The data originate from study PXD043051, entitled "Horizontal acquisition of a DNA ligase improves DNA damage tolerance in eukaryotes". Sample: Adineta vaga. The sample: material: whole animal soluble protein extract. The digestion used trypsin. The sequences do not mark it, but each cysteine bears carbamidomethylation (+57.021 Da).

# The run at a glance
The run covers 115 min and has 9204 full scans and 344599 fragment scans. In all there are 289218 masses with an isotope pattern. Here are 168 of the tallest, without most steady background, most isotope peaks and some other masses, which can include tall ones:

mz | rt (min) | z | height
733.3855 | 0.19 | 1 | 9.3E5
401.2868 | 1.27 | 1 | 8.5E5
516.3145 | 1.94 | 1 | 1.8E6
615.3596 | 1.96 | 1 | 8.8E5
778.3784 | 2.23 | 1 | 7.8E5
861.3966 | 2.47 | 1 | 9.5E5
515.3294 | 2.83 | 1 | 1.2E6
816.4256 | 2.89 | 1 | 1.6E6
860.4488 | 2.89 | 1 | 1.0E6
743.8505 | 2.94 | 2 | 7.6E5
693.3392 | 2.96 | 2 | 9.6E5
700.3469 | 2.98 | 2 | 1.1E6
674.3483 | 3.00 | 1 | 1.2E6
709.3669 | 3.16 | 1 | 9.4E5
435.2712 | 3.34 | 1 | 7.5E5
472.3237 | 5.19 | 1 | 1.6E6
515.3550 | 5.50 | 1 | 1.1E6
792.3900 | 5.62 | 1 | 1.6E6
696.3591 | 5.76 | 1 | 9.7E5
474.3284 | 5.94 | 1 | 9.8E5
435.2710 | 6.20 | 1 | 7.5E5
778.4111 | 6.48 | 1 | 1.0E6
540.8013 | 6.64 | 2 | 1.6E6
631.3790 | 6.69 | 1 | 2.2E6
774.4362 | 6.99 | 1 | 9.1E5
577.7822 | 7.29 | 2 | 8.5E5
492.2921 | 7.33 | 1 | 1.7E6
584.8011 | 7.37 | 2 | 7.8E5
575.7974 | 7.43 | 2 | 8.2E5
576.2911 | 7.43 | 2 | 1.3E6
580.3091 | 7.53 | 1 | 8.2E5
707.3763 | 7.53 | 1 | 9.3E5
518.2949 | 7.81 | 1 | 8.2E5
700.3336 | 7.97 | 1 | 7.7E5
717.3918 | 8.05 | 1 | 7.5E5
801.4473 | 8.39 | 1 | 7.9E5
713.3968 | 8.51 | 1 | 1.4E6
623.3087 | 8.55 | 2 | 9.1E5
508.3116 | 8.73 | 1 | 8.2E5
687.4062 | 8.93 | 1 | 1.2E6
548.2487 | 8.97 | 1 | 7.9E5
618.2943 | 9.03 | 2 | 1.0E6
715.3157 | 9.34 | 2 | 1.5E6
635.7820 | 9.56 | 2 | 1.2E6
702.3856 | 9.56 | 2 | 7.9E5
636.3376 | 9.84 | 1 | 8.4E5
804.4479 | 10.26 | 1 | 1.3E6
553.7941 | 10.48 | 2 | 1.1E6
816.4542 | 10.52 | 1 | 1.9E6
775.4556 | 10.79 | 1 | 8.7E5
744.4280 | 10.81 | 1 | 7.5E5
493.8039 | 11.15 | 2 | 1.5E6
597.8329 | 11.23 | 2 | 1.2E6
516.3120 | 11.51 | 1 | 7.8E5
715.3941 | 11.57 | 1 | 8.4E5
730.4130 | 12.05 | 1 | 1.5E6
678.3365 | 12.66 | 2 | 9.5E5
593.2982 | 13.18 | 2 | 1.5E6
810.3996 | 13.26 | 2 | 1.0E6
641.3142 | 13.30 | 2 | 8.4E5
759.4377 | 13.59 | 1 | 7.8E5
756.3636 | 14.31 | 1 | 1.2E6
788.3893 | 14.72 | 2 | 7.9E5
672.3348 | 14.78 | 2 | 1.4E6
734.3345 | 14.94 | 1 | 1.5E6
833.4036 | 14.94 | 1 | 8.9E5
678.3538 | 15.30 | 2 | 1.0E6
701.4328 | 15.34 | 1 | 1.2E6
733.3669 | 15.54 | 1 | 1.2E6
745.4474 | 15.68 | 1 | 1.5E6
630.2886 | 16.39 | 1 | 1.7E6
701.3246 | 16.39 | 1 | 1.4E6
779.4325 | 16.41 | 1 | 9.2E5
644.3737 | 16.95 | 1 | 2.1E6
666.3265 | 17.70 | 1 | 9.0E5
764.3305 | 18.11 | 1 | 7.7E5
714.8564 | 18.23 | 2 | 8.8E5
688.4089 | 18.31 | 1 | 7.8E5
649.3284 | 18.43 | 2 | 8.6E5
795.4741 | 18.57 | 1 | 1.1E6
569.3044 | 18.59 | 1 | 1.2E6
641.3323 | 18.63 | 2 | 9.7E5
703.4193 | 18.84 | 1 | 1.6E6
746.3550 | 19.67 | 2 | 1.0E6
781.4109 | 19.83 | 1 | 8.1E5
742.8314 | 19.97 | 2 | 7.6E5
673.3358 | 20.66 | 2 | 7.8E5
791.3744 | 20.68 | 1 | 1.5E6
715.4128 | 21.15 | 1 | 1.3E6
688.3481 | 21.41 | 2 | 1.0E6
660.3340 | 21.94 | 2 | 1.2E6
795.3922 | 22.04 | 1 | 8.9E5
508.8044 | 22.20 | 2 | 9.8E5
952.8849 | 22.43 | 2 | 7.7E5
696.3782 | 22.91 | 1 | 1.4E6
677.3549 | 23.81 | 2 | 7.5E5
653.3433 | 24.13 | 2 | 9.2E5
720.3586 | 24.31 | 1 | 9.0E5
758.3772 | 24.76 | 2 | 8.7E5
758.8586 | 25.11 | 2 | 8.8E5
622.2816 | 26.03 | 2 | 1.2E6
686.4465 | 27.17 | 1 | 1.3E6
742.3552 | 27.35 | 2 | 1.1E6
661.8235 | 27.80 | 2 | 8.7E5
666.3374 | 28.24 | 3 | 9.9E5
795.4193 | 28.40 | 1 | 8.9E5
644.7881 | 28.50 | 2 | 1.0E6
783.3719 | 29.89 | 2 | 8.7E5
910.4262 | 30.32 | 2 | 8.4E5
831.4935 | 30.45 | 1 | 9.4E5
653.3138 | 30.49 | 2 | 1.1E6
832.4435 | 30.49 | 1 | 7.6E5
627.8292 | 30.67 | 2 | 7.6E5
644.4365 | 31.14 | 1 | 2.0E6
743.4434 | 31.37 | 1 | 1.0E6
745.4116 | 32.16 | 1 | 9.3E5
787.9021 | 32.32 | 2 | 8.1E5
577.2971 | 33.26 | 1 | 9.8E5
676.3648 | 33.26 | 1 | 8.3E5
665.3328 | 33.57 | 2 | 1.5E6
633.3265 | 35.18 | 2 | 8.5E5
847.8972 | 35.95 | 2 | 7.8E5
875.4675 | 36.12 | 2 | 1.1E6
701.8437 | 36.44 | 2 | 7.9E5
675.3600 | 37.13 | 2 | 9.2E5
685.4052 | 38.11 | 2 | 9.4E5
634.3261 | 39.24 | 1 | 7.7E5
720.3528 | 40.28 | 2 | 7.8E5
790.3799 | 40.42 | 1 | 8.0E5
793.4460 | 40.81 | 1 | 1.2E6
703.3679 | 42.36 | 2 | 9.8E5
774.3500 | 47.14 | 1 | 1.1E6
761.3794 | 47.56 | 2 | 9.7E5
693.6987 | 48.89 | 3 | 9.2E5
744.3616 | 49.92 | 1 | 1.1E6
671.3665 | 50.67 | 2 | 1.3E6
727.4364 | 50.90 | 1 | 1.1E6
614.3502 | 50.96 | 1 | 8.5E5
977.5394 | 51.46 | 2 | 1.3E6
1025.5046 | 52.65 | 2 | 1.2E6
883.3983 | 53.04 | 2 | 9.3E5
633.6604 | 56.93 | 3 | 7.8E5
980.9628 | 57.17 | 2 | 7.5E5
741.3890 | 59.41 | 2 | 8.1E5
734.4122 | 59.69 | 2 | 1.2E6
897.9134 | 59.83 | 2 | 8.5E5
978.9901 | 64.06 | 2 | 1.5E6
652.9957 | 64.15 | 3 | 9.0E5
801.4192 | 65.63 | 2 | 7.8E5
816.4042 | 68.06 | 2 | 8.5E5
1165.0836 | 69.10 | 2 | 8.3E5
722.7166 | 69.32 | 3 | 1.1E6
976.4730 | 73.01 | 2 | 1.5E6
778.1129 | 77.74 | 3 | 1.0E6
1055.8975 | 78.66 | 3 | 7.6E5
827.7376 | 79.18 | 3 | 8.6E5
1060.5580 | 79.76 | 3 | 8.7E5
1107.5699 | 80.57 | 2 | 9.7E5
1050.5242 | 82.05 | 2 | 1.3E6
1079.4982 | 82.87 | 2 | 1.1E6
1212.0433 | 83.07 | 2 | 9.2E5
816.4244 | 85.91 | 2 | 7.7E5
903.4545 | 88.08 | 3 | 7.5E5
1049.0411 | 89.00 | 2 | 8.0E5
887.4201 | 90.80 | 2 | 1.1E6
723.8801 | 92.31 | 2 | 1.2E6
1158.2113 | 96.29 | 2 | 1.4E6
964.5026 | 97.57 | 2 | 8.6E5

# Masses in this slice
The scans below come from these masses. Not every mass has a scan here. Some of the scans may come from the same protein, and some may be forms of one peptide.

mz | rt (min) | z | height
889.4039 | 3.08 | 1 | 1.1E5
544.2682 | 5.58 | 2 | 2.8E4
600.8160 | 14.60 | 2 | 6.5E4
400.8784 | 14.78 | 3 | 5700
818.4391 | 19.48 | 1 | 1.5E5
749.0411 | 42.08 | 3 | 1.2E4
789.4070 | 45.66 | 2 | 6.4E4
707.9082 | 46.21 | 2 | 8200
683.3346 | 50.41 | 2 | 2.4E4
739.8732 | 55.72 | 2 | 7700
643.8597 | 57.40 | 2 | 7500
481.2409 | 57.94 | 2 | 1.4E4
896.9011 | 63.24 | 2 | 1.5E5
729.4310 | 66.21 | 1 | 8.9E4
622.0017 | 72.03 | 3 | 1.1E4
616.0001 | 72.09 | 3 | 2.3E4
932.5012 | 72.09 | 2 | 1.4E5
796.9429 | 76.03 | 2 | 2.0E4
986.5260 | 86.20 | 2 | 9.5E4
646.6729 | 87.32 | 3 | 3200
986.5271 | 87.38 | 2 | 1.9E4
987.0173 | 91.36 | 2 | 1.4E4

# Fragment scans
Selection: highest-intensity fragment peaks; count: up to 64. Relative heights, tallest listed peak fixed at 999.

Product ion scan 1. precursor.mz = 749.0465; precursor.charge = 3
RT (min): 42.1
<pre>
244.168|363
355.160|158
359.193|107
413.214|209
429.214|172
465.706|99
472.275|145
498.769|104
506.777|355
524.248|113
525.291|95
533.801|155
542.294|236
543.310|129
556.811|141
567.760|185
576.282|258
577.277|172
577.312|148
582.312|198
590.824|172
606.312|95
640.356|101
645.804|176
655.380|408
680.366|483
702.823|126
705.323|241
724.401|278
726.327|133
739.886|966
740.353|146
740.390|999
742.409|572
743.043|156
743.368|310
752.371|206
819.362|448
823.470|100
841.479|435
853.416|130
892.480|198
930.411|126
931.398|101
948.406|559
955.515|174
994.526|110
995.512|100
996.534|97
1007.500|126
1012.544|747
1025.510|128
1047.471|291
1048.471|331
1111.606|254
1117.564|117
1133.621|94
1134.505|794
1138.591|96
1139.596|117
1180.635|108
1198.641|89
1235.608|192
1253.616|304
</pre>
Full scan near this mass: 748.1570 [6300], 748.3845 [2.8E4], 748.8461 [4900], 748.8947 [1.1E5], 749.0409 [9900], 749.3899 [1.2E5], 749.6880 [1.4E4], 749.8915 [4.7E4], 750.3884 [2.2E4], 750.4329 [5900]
Best match: KGDQLLSVNGVSVENEYHEK - very strong
Assigned peaks: 413.214 = y(3), 576.282 = y(4), 705.323 = y(5), 819.362 = y(6), 948.406 = y(7), 1047.471 = y(8), 524.248 = y(8) 2+, 1134.505 = y(9), 567.760 = y(9) 2+, 645.804 = y(11) 2+, 702.823 = y(12) 2+, 752.371 = y(13) 2+, 429.214 = b(4), 542.294 = b(5), 655.380 = b(6), 742.409 = b(7), 841.479 = b(8), 955.515 = b(9), 1012.544 = b(10), 506.777 = b(10) 2+, 1111.606 = b(11), 1198.641 = b(12), 930.411 = y(7)-H2O, 465.706 = y(7)-H2O 2+, 724.401 = b(7)-H2O, 823.470 = b(8)-H2O, 994.526 = b(10)-H2O, 995.512 = b(10)-NH3, 1180.635 = b(12)-H2O, 590.824 = b(12)-H2O 2+, 640.356 = b(13)-H2O 2+, 743.043 = precursor-H2O 3+, 743.368 = precursor-NH3 3+, 1048.471 = y(8) isotope

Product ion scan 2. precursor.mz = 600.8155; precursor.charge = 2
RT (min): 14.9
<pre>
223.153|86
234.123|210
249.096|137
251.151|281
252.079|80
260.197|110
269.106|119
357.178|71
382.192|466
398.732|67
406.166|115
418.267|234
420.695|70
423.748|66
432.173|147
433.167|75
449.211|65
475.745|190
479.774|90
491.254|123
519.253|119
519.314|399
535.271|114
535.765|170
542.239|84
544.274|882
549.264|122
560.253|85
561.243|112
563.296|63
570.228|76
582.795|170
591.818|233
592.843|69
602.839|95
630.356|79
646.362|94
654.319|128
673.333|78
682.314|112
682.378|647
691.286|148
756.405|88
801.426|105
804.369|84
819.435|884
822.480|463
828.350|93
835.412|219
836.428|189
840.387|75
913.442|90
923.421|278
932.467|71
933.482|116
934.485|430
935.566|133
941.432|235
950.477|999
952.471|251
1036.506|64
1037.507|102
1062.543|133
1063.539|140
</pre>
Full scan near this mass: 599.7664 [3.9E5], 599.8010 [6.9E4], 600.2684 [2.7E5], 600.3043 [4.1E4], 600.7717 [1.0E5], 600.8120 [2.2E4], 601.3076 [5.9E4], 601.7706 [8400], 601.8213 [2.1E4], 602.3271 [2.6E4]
Best match: LHMHYTGTLK - very strong
Assigned peaks: 260.197 = y(2), 418.267 = y(4), 519.314 = y(5), 682.378 = y(6), 819.435 = y(7), 950.477 = y(8), 475.745 = y(8) 2+, 544.274 = y(9) 2+, 251.151 = b(2), 382.192 = b(3), 519.253 = b(4), 682.314 = b(5), 840.387 = b(7), 420.695 = b(7) 2+, 941.432 = b(8), 801.426 = y(7)-H2O, 932.467 = y(8)-H2O, 535.271 = y(9)-H2O 2+, 535.765 = y(9)-NH3 2+, 923.421 = b(8)-H2O, 1036.506 = b(9)-H2O, 223.153 = a(2), 491.254 = a(4), 654.319 = a(5), 913.442 = a(8), 269.106 = int HM, 406.166 = int HMH, 432.173 = int MHY

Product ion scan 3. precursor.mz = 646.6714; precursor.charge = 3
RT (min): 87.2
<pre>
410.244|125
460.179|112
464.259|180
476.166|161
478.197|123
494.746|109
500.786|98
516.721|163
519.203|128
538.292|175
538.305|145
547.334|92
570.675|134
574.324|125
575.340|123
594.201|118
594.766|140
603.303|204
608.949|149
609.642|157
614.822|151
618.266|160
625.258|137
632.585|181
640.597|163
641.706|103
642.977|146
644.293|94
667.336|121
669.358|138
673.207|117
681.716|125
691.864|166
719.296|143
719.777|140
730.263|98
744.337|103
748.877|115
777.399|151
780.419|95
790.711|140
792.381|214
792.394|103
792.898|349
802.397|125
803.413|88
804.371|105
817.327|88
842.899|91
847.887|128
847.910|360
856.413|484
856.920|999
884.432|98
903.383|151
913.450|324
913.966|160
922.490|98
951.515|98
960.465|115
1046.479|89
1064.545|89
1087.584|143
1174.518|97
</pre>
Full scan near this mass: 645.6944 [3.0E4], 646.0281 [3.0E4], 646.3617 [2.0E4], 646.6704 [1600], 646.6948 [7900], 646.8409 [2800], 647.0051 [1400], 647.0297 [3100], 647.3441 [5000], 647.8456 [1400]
Best match: ILQSDFFHAVLEVYEK - very strong
Assigned peaks: 538.292 = y(4), 667.336 = y(5), 780.419 = y(6), 1087.584 = y(9), 748.877 = y(12) 2+, 792.394 = y(13) 2+, 856.413 = y(14) 2+, 494.746 = b(8) 2+, 847.910 = y(14)-NH3 2+, 691.864 = b(12)-H2O 2+

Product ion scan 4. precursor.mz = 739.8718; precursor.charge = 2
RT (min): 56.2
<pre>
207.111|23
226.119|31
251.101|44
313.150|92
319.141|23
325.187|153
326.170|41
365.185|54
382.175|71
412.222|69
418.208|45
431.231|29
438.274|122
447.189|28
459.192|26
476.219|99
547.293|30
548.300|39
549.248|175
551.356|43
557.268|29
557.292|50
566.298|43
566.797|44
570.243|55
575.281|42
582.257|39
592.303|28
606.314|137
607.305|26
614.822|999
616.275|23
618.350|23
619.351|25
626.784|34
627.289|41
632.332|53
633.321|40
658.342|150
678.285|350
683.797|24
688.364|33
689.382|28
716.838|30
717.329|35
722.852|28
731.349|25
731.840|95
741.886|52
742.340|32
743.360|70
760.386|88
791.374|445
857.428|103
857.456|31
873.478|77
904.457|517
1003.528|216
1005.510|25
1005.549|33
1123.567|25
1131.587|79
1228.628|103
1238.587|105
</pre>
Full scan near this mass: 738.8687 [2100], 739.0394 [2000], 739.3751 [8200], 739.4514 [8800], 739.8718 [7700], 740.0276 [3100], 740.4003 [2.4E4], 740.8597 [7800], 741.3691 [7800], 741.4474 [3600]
Best match: YSPQVLIEMENR - very strong
Assigned peaks: 418.208 = y(3), 549.248 = y(4), 678.285 = y(5), 791.374 = y(6), 904.457 = y(7), 1003.528 = y(8), 1131.587 = y(9), 566.298 = y(9) 2+, 1228.628 = y(10), 614.822 = y(10) 2+, 658.342 = y(11) 2+, 251.101 = b(2), 476.219 = b(4), 575.281 = b(5), 688.364 = b(6), 557.292 = y(9)-H2O 2+, 606.314 = y(10)-NH3 2+, 459.192 = b(4)-NH3, 557.268 = b(5)-H2O, 547.293 = a(5), 731.349 = precursor-NH3 2+, 226.119 = int PQ, 313.150 = int SPQ, 325.187 = int PQV, 412.222 = int SPQV, 438.274 = int PQVL, 551.356 = int PQVLI, 566.797 = y(9) 2+ isotope

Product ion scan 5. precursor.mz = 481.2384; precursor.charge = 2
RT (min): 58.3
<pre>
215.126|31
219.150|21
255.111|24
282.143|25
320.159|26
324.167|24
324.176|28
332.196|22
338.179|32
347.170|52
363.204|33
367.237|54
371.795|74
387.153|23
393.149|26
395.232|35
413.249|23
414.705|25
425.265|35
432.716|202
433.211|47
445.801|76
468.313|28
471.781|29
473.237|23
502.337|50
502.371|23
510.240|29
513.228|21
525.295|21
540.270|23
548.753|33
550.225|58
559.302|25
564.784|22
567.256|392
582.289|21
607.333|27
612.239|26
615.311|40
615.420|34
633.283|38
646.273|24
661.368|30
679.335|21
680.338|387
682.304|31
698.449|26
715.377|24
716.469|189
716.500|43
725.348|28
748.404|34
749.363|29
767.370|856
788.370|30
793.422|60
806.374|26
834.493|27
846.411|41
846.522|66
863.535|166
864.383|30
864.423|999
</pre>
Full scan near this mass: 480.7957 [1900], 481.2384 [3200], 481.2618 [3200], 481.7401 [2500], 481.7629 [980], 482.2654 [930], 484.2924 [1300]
Best match: PPSLGYGDR - very strong
Assigned peaks: 347.170 = y(3), 510.240 = y(4), 567.256 = y(5), 680.338 = y(6), 767.370 = y(7), 864.423 = y(8), 432.716 = y(8) 2+, 282.143 = b(3), 395.232 = b(4), 615.311 = b(6), 550.225 = y(5)-NH3, 749.363 = y(7)-H2O, 846.411 = y(8)-H2O, 367.237 = a(4)

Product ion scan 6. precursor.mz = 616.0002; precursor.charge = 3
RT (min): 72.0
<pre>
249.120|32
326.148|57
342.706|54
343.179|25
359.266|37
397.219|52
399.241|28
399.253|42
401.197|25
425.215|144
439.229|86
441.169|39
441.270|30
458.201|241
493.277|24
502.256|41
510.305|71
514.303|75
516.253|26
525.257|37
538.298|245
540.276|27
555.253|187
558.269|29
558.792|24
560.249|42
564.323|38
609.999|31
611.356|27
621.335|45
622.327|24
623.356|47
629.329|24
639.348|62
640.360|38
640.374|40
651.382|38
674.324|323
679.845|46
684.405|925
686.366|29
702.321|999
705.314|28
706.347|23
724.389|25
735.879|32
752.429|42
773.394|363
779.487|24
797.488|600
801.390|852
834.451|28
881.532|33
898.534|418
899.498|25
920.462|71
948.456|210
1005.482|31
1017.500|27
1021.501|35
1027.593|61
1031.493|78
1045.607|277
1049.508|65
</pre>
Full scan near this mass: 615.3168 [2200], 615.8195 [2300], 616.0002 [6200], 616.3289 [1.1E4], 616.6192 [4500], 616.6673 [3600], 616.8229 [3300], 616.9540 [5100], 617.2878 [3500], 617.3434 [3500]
Best match: DRGEPFVFTIGT[Dehydrated]GQVIK - strong
Assigned peaks: 359.266 = y(3), 684.405 = y(7), 342.706 = y(7) 2+, 797.488 = y(8), 898.534 = y(9), 1045.607 = y(10), 458.201 = b(4), 555.253 = b(5), 702.321 = b(6), 801.390 = b(7), 401.197 = b(7) 2+, 948.456 = b(8), 1049.508 = b(9), 525.257 = b(9) 2+, 1027.593 = y(10)-H2O, 514.303 = y(10)-H2O 2+, 564.323 = y(11)-NH3 2+, 441.169 = b(4)-NH3, 1031.493 = b(9)-H2O, 516.253 = b(9)-H2O 2+, 674.324 = a(6), 773.394 = a(7), 920.462 = a(8), 609.999 = precursor-H2O 3+, 326.148 = int GT[Dehydrated]GQ

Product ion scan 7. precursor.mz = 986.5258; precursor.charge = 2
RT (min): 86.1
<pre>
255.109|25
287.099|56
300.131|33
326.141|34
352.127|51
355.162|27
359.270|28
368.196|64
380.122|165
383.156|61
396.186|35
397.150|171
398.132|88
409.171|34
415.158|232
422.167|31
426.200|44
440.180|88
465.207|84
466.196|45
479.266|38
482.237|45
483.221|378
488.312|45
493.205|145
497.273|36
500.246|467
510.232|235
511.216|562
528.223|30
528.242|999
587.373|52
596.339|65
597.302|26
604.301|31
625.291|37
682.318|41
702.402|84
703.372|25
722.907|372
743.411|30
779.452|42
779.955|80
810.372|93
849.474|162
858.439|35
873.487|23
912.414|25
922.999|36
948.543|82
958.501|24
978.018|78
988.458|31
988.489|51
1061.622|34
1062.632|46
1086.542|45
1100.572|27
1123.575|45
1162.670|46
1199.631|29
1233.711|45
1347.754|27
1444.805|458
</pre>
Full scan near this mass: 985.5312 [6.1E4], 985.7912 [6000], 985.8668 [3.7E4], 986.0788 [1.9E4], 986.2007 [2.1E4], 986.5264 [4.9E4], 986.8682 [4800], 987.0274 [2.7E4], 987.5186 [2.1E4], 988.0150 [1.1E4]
Best match: GAGNDIPGGATLVFDVELVK - very strong
Assigned peaks: 359.270 = y(3), 488.312 = y(4), 587.373 = y(5), 702.402 = y(6), 849.474 = y(7), 948.543 = y(8), 1061.622 = y(9), 1162.670 = y(10), 1233.711 = y(11), 1347.754 = y(13), 1444.805 = y(14), 722.907 = y(14) 2+, 779.452 = y(15) 2+, 300.131 = b(4), 415.158 = b(5), 528.242 = b(6), 625.291 = b(7), 682.318 = b(8), 810.372 = b(10), 1123.575 = b(13), 397.150 = b(5)-H2O, 398.132 = b(5)-NH3, 510.232 = b(6)-H2O, 511.216 = b(6)-NH3, 500.246 = a(6), 597.302 = a(7), 978.018 = precursor-NH3 2+, 287.099 = int GND, 497.273 = int PGGATL, 779.955 = y(15) 2+ isotope

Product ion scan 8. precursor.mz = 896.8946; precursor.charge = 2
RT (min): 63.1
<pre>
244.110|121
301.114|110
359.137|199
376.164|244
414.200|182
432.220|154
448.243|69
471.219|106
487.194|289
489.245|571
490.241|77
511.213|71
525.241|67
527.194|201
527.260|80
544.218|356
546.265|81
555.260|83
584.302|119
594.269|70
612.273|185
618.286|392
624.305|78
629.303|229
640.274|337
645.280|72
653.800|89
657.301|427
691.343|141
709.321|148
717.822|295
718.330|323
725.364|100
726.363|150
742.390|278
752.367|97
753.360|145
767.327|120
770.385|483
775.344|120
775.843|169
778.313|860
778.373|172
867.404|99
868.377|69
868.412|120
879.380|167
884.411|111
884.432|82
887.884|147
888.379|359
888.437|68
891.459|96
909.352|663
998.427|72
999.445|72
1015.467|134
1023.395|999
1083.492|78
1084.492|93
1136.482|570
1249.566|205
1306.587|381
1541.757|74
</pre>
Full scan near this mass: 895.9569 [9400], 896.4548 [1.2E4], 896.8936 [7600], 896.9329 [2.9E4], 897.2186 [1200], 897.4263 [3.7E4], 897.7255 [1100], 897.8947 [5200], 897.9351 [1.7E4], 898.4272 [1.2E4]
Best match: GWDQGLLNMCEGEQR - very strong
Assigned peaks: 432.220 = y(3), 489.245 = y(4), 618.286 = y(5), 778.313 = y(6), 909.352 = y(7), 1023.395 = y(8), 1136.482 = y(9), 1249.566 = y(10), 1306.587 = y(11), 653.800 = y(11) 2+, 717.822 = y(12) 2+, 775.344 = y(13) 2+, 868.377 = y(14) 2+, 244.110 = b(2), 359.137 = b(3), 487.194 = b(4), 544.218 = b(5), 657.301 = b(6), 770.385 = b(7), 884.432 = b(8), 1015.467 = b(9), 645.280 = y(11)-NH3 2+, 709.321 = y(12)-NH3 2+, 527.194 = b(5)-NH3, 640.274 = b(6)-NH3, 752.367 = b(7)-H2O, 753.360 = b(7)-NH3, 867.404 = b(8)-NH3, 998.427 = b(9)-NH3, 629.303 = a(6), 742.390 = a(7), 887.884 = precursor-H2O 2+, 888.379 = precursor-NH3 2+, 301.114 = int DQG, 414.200 = int DQGL, 718.330 = y(12) 2+ isotope, 775.843 = y(13) 2+ isotope

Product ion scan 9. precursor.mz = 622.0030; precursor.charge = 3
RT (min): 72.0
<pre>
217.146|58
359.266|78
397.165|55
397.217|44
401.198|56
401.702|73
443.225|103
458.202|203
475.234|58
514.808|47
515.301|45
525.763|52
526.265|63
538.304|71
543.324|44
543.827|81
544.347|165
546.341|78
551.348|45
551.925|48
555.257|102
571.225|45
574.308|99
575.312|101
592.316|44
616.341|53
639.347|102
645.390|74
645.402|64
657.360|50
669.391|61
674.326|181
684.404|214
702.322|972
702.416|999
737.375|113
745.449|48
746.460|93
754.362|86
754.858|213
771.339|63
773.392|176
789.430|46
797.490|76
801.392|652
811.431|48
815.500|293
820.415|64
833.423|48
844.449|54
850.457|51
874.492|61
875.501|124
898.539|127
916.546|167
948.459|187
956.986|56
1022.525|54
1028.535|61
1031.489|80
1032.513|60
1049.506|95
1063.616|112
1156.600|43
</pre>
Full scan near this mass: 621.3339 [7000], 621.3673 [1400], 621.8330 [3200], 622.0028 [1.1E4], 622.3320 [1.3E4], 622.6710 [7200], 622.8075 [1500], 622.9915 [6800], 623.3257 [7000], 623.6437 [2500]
Relative to scan 6, this peptide measures about 18.01 Da heavier. Shared peaks include scan 6's b(4), b(5), b(6), b(7), b(7) 2+, b(8), b(9) and y(3). Shifted by that mass: scan 6's y(7) to 702.416, y(8) to 815.500, y(9) to 916.546, y(10) to 1063.616.
Best match: DRGEPFVFTIGTGQVIK - very strong
Assigned peaks: 359.266 = y(3), 544.347 = y(5), 645.390 = y(6), 702.416 = y(7), 815.500 = y(8), 916.546 = y(9), 1063.616 = y(10), 458.202 = b(4), 555.257 = b(5), 702.322 = b(6), 801.392 = b(7), 401.198 = b(7) 2+, 948.459 = b(8), 1049.506 = b(9), 684.404 = y(7)-H2O, 797.490 = y(8)-H2O, 898.539 = y(9)-H2O, 1031.489 = b(9)-H2O, 674.326 = a(6), 773.392 = a(7), 592.316 = int PFVFT

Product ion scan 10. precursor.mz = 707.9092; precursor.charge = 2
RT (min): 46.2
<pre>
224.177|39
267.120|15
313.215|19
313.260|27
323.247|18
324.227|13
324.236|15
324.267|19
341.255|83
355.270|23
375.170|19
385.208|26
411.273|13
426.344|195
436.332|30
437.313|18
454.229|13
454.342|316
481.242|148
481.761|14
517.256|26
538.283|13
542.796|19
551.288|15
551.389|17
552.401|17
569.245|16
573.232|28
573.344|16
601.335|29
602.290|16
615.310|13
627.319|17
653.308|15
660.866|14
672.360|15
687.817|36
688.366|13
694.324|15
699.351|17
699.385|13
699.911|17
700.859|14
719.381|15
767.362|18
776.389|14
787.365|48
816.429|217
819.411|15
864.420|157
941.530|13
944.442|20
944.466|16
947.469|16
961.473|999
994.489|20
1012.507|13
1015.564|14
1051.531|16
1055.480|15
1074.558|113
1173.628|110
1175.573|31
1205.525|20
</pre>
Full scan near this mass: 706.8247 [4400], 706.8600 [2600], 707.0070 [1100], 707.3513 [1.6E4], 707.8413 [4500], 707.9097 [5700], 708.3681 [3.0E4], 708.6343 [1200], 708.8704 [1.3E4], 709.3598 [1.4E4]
Best match: KLVIPPSLGYGDR - strong
Assigned peaks: 767.362 = y(7), 864.420 = y(8), 961.473 = y(9), 481.242 = y(9) 2+, 1074.558 = y(10), 1173.628 = y(11), 341.255 = b(3), 454.342 = b(4), 551.389 = b(5), 944.442 = y(9)-NH3, 224.177 = b(2)-H2O, 323.247 = b(3)-H2O, 324.227 = b(3)-NH3, 436.332 = b(4)-H2O, 437.313 = b(4)-NH3, 313.260 = a(3), 426.344 = a(4), 615.310 = int PPSLGY

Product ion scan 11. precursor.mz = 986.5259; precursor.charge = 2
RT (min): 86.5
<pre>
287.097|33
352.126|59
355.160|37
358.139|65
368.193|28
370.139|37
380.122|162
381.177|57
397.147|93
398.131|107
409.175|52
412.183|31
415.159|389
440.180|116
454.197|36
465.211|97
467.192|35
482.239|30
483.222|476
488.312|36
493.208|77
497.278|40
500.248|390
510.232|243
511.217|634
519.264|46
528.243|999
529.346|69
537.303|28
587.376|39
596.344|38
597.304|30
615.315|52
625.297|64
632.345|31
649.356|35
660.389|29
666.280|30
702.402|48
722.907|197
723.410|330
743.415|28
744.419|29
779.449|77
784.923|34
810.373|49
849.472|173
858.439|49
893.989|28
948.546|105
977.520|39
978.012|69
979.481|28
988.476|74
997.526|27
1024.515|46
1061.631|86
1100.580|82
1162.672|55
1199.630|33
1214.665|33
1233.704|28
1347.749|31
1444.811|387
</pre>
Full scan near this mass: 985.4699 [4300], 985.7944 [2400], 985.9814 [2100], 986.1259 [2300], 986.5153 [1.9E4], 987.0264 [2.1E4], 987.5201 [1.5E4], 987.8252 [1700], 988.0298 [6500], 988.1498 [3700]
The same precursor as scan 7 and at about the same time. Shared peaks include that scan's y(8), y(9), y(10), y(11), y(13), y(14), y(14) 2+ and y(15) 2+.
Best match: GAGNDIPGGATLVFDVELVK - very strong
Assigned peaks: 488.312 = y(4), 587.376 = y(5), 702.402 = y(6), 849.472 = y(7), 948.546 = y(8), 1061.631 = y(9), 1162.672 = y(10), 1233.704 = y(11), 1347.749 = y(13), 1444.811 = y(14), 722.907 = y(14) 2+, 779.449 = y(15) 2+, 893.989 = y(17) 2+, 415.159 = b(5), 528.243 = b(6), 625.297 = b(7), 810.373 = b(10), 1024.515 = b(12), 397.147 = b(5)-H2O, 398.131 = b(5)-NH3, 510.232 = b(6)-H2O, 511.217 = b(6)-NH3, 500.248 = a(6), 597.304 = a(7), 977.520 = precursor-H2O 2+, 978.012 = precursor-NH3 2+, 287.097 = int GND, 358.139 = int AGND, 723.410 = y(14) 2+ isotope

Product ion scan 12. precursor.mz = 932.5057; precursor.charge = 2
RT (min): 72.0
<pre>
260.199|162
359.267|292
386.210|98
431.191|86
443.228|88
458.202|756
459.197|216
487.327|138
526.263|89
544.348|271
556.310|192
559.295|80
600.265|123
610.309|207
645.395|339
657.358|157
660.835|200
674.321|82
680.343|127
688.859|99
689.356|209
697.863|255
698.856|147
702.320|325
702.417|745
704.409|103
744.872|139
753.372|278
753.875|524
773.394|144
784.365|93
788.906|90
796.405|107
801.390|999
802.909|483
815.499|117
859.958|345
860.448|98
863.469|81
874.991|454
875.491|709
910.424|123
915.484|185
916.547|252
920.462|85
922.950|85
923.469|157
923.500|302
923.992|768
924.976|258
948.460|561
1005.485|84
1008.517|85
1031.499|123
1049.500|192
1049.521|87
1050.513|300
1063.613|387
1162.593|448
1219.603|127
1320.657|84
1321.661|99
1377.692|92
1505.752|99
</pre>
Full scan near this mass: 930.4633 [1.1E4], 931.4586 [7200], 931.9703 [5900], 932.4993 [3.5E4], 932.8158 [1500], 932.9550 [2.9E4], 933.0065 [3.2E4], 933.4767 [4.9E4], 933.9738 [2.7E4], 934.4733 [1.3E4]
The same neutral mass as scan 9, in a different charge state and at about the same time. The peaks in common include that scan's b(9), y(3), y(5), y(6), y(7), y(8), y(9) and y(10).
Best match: DRGEPFVFTIGTGQVIK - very strong
Assigned peaks: 260.199 = y(2), 359.267 = y(3), 487.327 = y(4), 544.348 = y(5), 645.395 = y(6), 702.417 = y(7), 815.499 = y(8), 916.547 = y(9), 1063.613 = y(10), 874.991 = y(16) 2+, 458.202 = b(4), 702.320 = b(6), 801.390 = b(7), 948.460 = b(8), 1049.500 = b(9), 1162.593 = b(10), 1219.603 = b(11), 610.309 = b(11) 2+, 1320.657 = b(12), 660.835 = b(12) 2+, 1377.692 = b(13), 689.356 = b(13) 2+, 1505.752 = b(14), 753.372 = b(14) 2+, 802.909 = b(15) 2+, 784.365 = b(7)-NH3, 1031.499 = b(9)-H2O, 680.343 = b(13)-H2O 2+, 744.872 = b(14)-NH3 2+, 773.394 = a(7), 920.462 = a(8), 923.500 = precursor-H2O 2+, 923.992 = precursor-NH3 2+, 431.191 = int GEPF, 875.491 = y(16) 2+ isotope, 1321.661 = b(12) isotope

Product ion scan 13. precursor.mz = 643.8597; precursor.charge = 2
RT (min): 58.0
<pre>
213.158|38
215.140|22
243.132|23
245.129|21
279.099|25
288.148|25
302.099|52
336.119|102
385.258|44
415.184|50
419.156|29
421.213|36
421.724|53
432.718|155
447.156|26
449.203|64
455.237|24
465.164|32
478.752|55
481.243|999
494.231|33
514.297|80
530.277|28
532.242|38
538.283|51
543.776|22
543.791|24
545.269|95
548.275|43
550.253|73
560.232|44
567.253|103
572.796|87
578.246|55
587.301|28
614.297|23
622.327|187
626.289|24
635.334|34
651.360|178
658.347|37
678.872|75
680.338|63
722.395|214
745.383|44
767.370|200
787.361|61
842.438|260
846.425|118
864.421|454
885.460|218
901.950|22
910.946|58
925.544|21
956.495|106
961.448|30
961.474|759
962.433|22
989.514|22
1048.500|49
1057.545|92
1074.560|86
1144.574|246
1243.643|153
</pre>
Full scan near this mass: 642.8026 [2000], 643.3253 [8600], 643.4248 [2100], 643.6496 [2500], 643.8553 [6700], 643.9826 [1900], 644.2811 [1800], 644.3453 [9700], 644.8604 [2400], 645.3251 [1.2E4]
Relative to scan 10, the neutral mass is about 128.10 Da lighter. Shared peaks include scan 10's y(7), y(8), y(9), y(9) 2+ and y(10). Shifted by that mass: that scan's b(3) to 213.158 (b(2) here).
Best match: LVIPPSLGYGDR - very strong
Assigned peaks: 567.253 = y(5), 680.338 = y(6), 767.370 = y(7), 864.421 = y(8), 432.718 = y(8) 2+, 961.474 = y(9), 481.243 = y(9) 2+, 1074.560 = y(10), 213.158 = b(2), 1057.545 = y(10)-NH3, 336.119 = int YGD

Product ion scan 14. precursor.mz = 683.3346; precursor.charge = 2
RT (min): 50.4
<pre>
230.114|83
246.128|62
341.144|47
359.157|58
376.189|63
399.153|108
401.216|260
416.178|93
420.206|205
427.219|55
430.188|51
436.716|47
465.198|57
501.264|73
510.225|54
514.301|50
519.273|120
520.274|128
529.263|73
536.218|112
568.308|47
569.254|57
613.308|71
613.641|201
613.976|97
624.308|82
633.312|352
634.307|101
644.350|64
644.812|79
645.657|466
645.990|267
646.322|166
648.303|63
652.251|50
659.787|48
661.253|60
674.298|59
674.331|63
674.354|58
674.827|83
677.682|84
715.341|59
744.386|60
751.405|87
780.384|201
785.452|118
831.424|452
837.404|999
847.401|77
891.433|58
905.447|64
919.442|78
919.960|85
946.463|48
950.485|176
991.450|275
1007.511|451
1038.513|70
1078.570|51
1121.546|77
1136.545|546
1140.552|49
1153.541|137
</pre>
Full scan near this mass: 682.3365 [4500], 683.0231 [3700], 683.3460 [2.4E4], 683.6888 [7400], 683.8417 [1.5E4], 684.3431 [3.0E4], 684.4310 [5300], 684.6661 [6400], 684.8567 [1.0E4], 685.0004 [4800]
Best match: TQEGLGFNVMGGR - very strong
Assigned peaks: 420.206 = y(4), 519.273 = y(5), 633.312 = y(6), 780.384 = y(7), 837.404 = y(8), 950.485 = y(9), 1007.511 = y(10), 1136.545 = y(11), 230.114 = b(2), 359.157 = b(3), 416.178 = b(4), 529.263 = b(5), 847.401 = b(8), 946.463 = b(9), 341.144 = b(3)-H2O, 399.153 = b(4)-NH3, 569.254 = b(6)-NH3, 715.341 = b(7)-H2O, 501.264 = a(5), 674.331 = precursor-H2O 2+, 674.827 = precursor-NH3 2+

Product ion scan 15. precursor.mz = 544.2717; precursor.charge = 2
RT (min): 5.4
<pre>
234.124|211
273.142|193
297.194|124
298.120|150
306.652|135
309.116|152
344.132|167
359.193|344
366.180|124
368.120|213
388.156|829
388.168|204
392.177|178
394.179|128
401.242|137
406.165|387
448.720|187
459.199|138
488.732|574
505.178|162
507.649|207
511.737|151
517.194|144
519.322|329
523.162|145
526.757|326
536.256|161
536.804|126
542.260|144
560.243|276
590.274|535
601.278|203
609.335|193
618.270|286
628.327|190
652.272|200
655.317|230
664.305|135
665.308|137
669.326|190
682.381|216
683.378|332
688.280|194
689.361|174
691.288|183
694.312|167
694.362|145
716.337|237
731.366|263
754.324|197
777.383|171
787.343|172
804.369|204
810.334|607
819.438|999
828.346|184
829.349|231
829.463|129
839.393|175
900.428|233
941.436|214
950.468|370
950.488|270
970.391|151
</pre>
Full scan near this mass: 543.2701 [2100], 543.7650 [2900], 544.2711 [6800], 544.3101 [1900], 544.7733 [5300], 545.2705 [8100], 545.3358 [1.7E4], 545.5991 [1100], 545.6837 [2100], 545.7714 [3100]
Against scan 2, the neutral mass is about 113.09 Da lighter. Shared peaks include scan 2's y(5), y(6), y(7) and y(8). Shifted by that mass: that scan's b(4) to 406.165 (b(3) here), b(8) to 828.346 (b(7) here).
Best match: HMHYTGTLK - very strong
Assigned peaks: 519.322 = y(5), 682.381 = y(6), 819.438 = y(7), 950.468 = y(8), 406.165 = b(3), 828.346 = b(7), 941.436 = b(8), 401.242 = y(4)-NH3, 388.156 = b(3)-H2O, 652.272 = b(5)-H2O, 810.334 = b(7)-H2O, 459.199 = int HYTG

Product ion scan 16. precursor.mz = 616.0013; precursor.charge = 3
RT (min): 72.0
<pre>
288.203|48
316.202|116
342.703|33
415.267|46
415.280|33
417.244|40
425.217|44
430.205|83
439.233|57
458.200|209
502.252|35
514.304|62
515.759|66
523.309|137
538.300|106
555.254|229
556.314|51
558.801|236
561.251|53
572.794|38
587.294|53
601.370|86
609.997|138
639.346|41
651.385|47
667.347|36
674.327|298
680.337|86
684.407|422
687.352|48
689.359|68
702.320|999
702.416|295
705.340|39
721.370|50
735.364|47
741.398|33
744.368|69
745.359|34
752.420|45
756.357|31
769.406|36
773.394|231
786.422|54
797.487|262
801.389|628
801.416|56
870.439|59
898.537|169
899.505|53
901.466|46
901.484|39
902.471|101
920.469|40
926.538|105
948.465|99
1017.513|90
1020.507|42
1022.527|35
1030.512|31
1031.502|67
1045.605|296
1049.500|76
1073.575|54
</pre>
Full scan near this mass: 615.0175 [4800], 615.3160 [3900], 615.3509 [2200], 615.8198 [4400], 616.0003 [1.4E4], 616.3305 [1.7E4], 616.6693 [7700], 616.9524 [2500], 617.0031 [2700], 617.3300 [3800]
The same precursor as scan 6 and at about the same time. Shared peaks include scan 6's b(7), b(8), b(9), y(7), y(7) 2+, y(8), y(9) and y(10).
Best match: DRGEPFVFTIGT[Dehydrated]GQVIK - moderate
Assigned peaks: 684.407 = y(7), 342.703 = y(7) 2+, 797.487 = y(8), 898.537 = y(9), 1045.605 = y(10), 523.309 = y(10) 2+, 458.200 = b(4), 555.254 = b(5), 702.320 = b(6), 801.389 = b(7), 948.465 = b(8), 1049.500 = b(9), 680.337 = b(13) 2+, 744.368 = b(14) 2+, 514.304 = y(10)-H2O 2+, 1031.502 = b(9)-H2O, 572.794 = b(10)-H2O 2+, 735.364 = b(14)-H2O 2+, 430.205 = a(4), 674.327 = a(6), 773.394 = a(7), 920.469 = a(8), 609.997 = precursor-H2O 3+

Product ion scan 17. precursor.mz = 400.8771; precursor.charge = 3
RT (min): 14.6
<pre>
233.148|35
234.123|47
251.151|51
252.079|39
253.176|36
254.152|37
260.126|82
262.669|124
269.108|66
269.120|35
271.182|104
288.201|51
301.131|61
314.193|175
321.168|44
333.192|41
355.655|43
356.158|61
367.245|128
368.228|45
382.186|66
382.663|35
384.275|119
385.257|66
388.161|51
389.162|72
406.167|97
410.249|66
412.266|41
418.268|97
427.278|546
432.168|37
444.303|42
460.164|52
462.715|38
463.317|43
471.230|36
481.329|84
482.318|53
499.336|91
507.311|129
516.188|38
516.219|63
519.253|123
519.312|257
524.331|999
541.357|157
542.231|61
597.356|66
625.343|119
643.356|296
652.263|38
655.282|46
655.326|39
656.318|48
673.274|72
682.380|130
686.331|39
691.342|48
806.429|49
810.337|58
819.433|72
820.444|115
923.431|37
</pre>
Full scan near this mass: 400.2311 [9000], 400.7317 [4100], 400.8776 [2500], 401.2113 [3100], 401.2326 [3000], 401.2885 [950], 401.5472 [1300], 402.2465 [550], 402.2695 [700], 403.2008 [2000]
The same neutral mass as scan 2, in a different charge state and at about the same time. The peaks in common include that scan's b(2), b(3), b(4), y(4), y(5), y(6) and y(7).
Best match: LHMHYTGTLK - strong
Assigned peaks: 418.268 = y(4), 519.312 = y(5), 682.380 = y(6), 819.433 = y(7), 251.151 = b(2), 382.186 = b(3), 519.253 = b(4), 260.126 = b(4) 2+, 923.431 = b(8)-H2O

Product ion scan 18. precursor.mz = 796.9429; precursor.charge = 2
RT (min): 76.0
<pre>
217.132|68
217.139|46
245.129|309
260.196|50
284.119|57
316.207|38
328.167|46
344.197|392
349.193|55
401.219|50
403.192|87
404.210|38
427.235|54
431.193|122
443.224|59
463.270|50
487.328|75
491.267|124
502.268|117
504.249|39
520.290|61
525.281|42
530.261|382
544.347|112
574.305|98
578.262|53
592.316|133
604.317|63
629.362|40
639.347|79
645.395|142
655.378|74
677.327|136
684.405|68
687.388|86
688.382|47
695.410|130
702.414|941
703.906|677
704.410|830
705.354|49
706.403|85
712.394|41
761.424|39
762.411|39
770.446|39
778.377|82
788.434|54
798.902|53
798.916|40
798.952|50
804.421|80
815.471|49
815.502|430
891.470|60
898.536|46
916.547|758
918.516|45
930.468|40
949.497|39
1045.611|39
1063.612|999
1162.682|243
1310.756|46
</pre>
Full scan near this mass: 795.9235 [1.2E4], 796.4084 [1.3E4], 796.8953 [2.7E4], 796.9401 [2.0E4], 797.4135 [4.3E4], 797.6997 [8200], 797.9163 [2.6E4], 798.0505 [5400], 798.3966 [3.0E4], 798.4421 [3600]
Against scan 9, this peptide measures about 271.12 Da lighter. The peaks in common include scan 9's y(5), y(6), y(7), y(8), y(9) and y(10). Shifted by that mass: scan 9's b(8) to 677.327 (b(6) here), b(9) to 778.377 (b(7) here).
Best match: GEPFVFTIGTGQVIK - very strong
Assigned peaks: 260.196 = y(2), 487.328 = y(4), 544.347 = y(5), 645.395 = y(6), 702.414 = y(7), 815.502 = y(8), 916.547 = y(9), 1063.612 = y(10), 1162.682 = y(11), 655.378 = y(12) 2+, 703.906 = y(13) 2+, 284.119 = b(3), 431.193 = b(4), 530.261 = b(5), 677.327 = b(6), 778.377 = b(7), 891.470 = b(8), 684.405 = y(7)-H2O, 898.536 = y(9)-H2O, 1045.611 = y(10)-H2O, 930.468 = b(9)-H2O, 502.268 = a(5), 788.434 = precursor-NH3 2+, 217.132 = int PF-CO, 245.129 = int PF, 344.197 = int PFV, 491.267 = int PFVF, 592.316 = int PFVFT, 704.410 = y(13) 2+ isotope

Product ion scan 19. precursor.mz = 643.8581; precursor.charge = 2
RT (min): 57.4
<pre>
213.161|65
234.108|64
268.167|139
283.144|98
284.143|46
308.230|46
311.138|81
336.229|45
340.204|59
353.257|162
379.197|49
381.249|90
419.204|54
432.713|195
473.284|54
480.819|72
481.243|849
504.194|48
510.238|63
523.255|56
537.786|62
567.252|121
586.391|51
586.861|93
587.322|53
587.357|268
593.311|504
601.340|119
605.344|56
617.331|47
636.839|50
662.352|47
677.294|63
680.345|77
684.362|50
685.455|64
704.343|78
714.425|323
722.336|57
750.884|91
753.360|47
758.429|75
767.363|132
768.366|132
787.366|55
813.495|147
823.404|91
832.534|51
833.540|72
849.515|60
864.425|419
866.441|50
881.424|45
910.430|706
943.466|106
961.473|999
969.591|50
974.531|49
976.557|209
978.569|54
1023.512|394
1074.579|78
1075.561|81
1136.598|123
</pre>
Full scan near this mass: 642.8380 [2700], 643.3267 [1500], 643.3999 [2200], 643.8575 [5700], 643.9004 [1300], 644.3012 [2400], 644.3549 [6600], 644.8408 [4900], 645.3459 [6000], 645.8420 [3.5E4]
Same precursor as scan 13. Shared peaks include scan 13's y(5), y(6), y(7), y(8), y(8) 2+, y(9), y(9) 2+ and y(10).
Best match: LVIPPSLGYGDR - very strong
Assigned peaks: 510.238 = y(4), 567.252 = y(5), 680.345 = y(6), 767.363 = y(7), 864.425 = y(8), 432.713 = y(8) 2+, 961.473 = y(9), 481.243 = y(9) 2+, 1074.579 = y(10), 537.786 = y(10) 2+, 587.322 = y(11) 2+, 213.161 = b(2), 943.466 = y(9)-H2O, 308.230 = b(3)-H2O, 768.366 = y(7) isotope

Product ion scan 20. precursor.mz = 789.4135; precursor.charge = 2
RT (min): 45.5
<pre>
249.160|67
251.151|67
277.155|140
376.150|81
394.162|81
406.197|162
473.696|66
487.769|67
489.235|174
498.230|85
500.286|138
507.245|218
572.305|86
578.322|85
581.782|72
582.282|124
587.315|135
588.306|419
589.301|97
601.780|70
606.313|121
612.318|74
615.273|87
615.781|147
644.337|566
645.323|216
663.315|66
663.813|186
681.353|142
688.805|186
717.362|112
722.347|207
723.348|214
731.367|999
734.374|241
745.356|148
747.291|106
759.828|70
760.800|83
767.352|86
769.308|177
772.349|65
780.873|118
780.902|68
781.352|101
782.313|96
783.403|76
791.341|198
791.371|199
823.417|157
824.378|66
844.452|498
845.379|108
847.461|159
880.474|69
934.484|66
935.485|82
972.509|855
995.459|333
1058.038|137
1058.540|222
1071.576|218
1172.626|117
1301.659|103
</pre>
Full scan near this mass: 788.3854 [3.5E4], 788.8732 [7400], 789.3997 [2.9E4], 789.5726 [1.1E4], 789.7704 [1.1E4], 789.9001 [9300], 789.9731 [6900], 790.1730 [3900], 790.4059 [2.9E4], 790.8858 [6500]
Best match: IYETVQISGSPEVR - very strong
Assigned peaks: 500.286 = y(4), 587.315 = y(5), 644.337 = y(6), 731.367 = y(7), 844.452 = y(8), 972.509 = y(9), 1071.576 = y(10), 1172.626 = y(11), 1301.659 = y(12), 277.155 = b(2), 406.197 = b(3), 507.245 = b(4), 606.313 = b(5), 734.374 = b(6), 847.461 = b(7), 934.484 = b(8), 489.235 = b(4)-H2O, 588.306 = b(5)-H2O, 249.160 = a(2), 578.322 = a(5), 780.902 = precursor-NH3 2+, 376.150 = int YET-H2O, 394.162 = int YET

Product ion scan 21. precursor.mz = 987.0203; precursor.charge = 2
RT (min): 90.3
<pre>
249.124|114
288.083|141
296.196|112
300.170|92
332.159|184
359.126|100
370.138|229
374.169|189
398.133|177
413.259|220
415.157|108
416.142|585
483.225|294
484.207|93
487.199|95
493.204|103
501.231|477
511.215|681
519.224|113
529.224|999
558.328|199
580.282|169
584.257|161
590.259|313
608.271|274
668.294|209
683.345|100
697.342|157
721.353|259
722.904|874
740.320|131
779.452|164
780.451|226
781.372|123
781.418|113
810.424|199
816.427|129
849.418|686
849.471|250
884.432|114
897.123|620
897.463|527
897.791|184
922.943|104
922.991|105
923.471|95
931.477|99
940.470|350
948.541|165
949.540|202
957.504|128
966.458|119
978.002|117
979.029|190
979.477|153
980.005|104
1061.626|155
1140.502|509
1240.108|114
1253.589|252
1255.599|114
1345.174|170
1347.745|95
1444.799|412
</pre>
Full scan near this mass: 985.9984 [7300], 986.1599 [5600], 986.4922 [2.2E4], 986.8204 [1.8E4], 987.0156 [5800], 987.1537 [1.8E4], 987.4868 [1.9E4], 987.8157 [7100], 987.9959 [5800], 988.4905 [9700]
Relative to scan 11, the neutral mass is about 0.99 Da heavier. The peaks in common include scan 11's y(7), y(8), y(9), y(13), y(14), y(14) 2+ and y(15) 2+. Moved by the same mass: scan 11's b(5) to 416.142, b(6) to 529.224.
Best match: GAGN[Deamidated]DIPGGATLVFDVELVK - strong
Assigned peaks: 849.471 = y(7), 948.541 = y(8), 1061.626 = y(9), 1347.745 = y(13), 1444.799 = y(14), 722.904 = y(14) 2+, 779.452 = y(15) 2+, 922.991 = y(18) 2+, 416.142 = b(5), 529.224 = b(6), 740.320 = b(9), 398.133 = b(5)-H2O, 511.215 = b(6)-H2O, 608.271 = b(7)-H2O, 501.231 = a(6), 978.002 = precursor-H2O 2+, 288.083 = int GN[Deamidated]D

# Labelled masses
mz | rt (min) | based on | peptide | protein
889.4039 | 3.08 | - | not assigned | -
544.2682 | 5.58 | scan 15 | HMHYTGTLK | peptidylprolyl isomerase (A0A815QPG6)
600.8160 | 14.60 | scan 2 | LHMHYTGTLK | peptidylprolyl isomerase (A0A815QPG6)
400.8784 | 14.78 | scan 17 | LHMHYTGTLK | peptidylprolyl isomerase (A0A815QPG6)
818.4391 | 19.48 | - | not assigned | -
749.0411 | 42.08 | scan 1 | KGDQLLSVNGVSVENEYHEK | Protein lin-7 homolog (A0A814TJ05)
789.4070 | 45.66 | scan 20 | IYETVQISGSPEVR | Protein lin-7 homolog (A0A814TJ05)
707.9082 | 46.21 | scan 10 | KLVIPPSLGYGDR | peptidylprolyl isomerase (A0A815QPG6)
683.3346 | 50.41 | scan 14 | TQEGLGFNVMGGR | Protein lin-7 homolog (A0A814TJ05)
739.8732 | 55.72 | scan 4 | YSPQVLIEMENR | Protein lin-7 homolog (A0A814TJ05)
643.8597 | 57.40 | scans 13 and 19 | LVIPPSLGYGDR | peptidylprolyl isomerase (A0A815QPG6)
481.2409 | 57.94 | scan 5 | PPSLGYGDR | peptidylprolyl isomerase (A0A815QPG6)
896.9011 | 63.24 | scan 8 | GWDQGLLNMCEGEQR | peptidylprolyl isomerase (A0A815QPG6)
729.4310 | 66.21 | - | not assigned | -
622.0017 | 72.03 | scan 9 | DRGEPFVFTIGTGQVIK | peptidylprolyl isomerase (A0A815QPG6)
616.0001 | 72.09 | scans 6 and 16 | DRGEPFVFTIGT[Dehydrated]GQVIK | peptidylprolyl isomerase (A0A815QPG6)
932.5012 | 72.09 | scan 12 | DRGEPFVFTIGTGQVIK | peptidylprolyl isomerase (A0A815QPG6)
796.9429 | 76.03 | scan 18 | GEPFVFTIGTGQVIK | peptidylprolyl isomerase (A0A815QPG6)
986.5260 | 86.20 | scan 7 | GAGNDIPGGATLVFDVELVK | peptidylprolyl isomerase (A0A815QPG6)
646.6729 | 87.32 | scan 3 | ILQSDFFHAVLEVYEK | a variant or close relative of Protein lin-7 homolog (A0A814TJ05)
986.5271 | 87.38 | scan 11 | GAGNDIPGGATLVFDVELVK | peptidylprolyl isomerase (A0A815QPG6)
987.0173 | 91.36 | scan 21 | GAGN[Deamidated]DIPGGATLVFDVELVK | peptidylprolyl isomerase (A0A815QPG6)

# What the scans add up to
- Scans 1, 3, 4, 14 and 20: 5 peptides of Protein lin-7 homolog (EDS130_LOCUS50, A0A814TJ05, Adineta ricciae) or of its close relatives.
- Scans 2, 5, 6, 7, 8, 9, 10, 11, 12, 13, 15, 17, 18, 19 and 21: 9 peptides of peptidylprolyl isomerase (EDS130_LOCUS40470, A0A815QPG6, Adineta ricciae). These scans cover residues 45-54 and 65-129 of its 137 residues. Scan 16 may belong here too.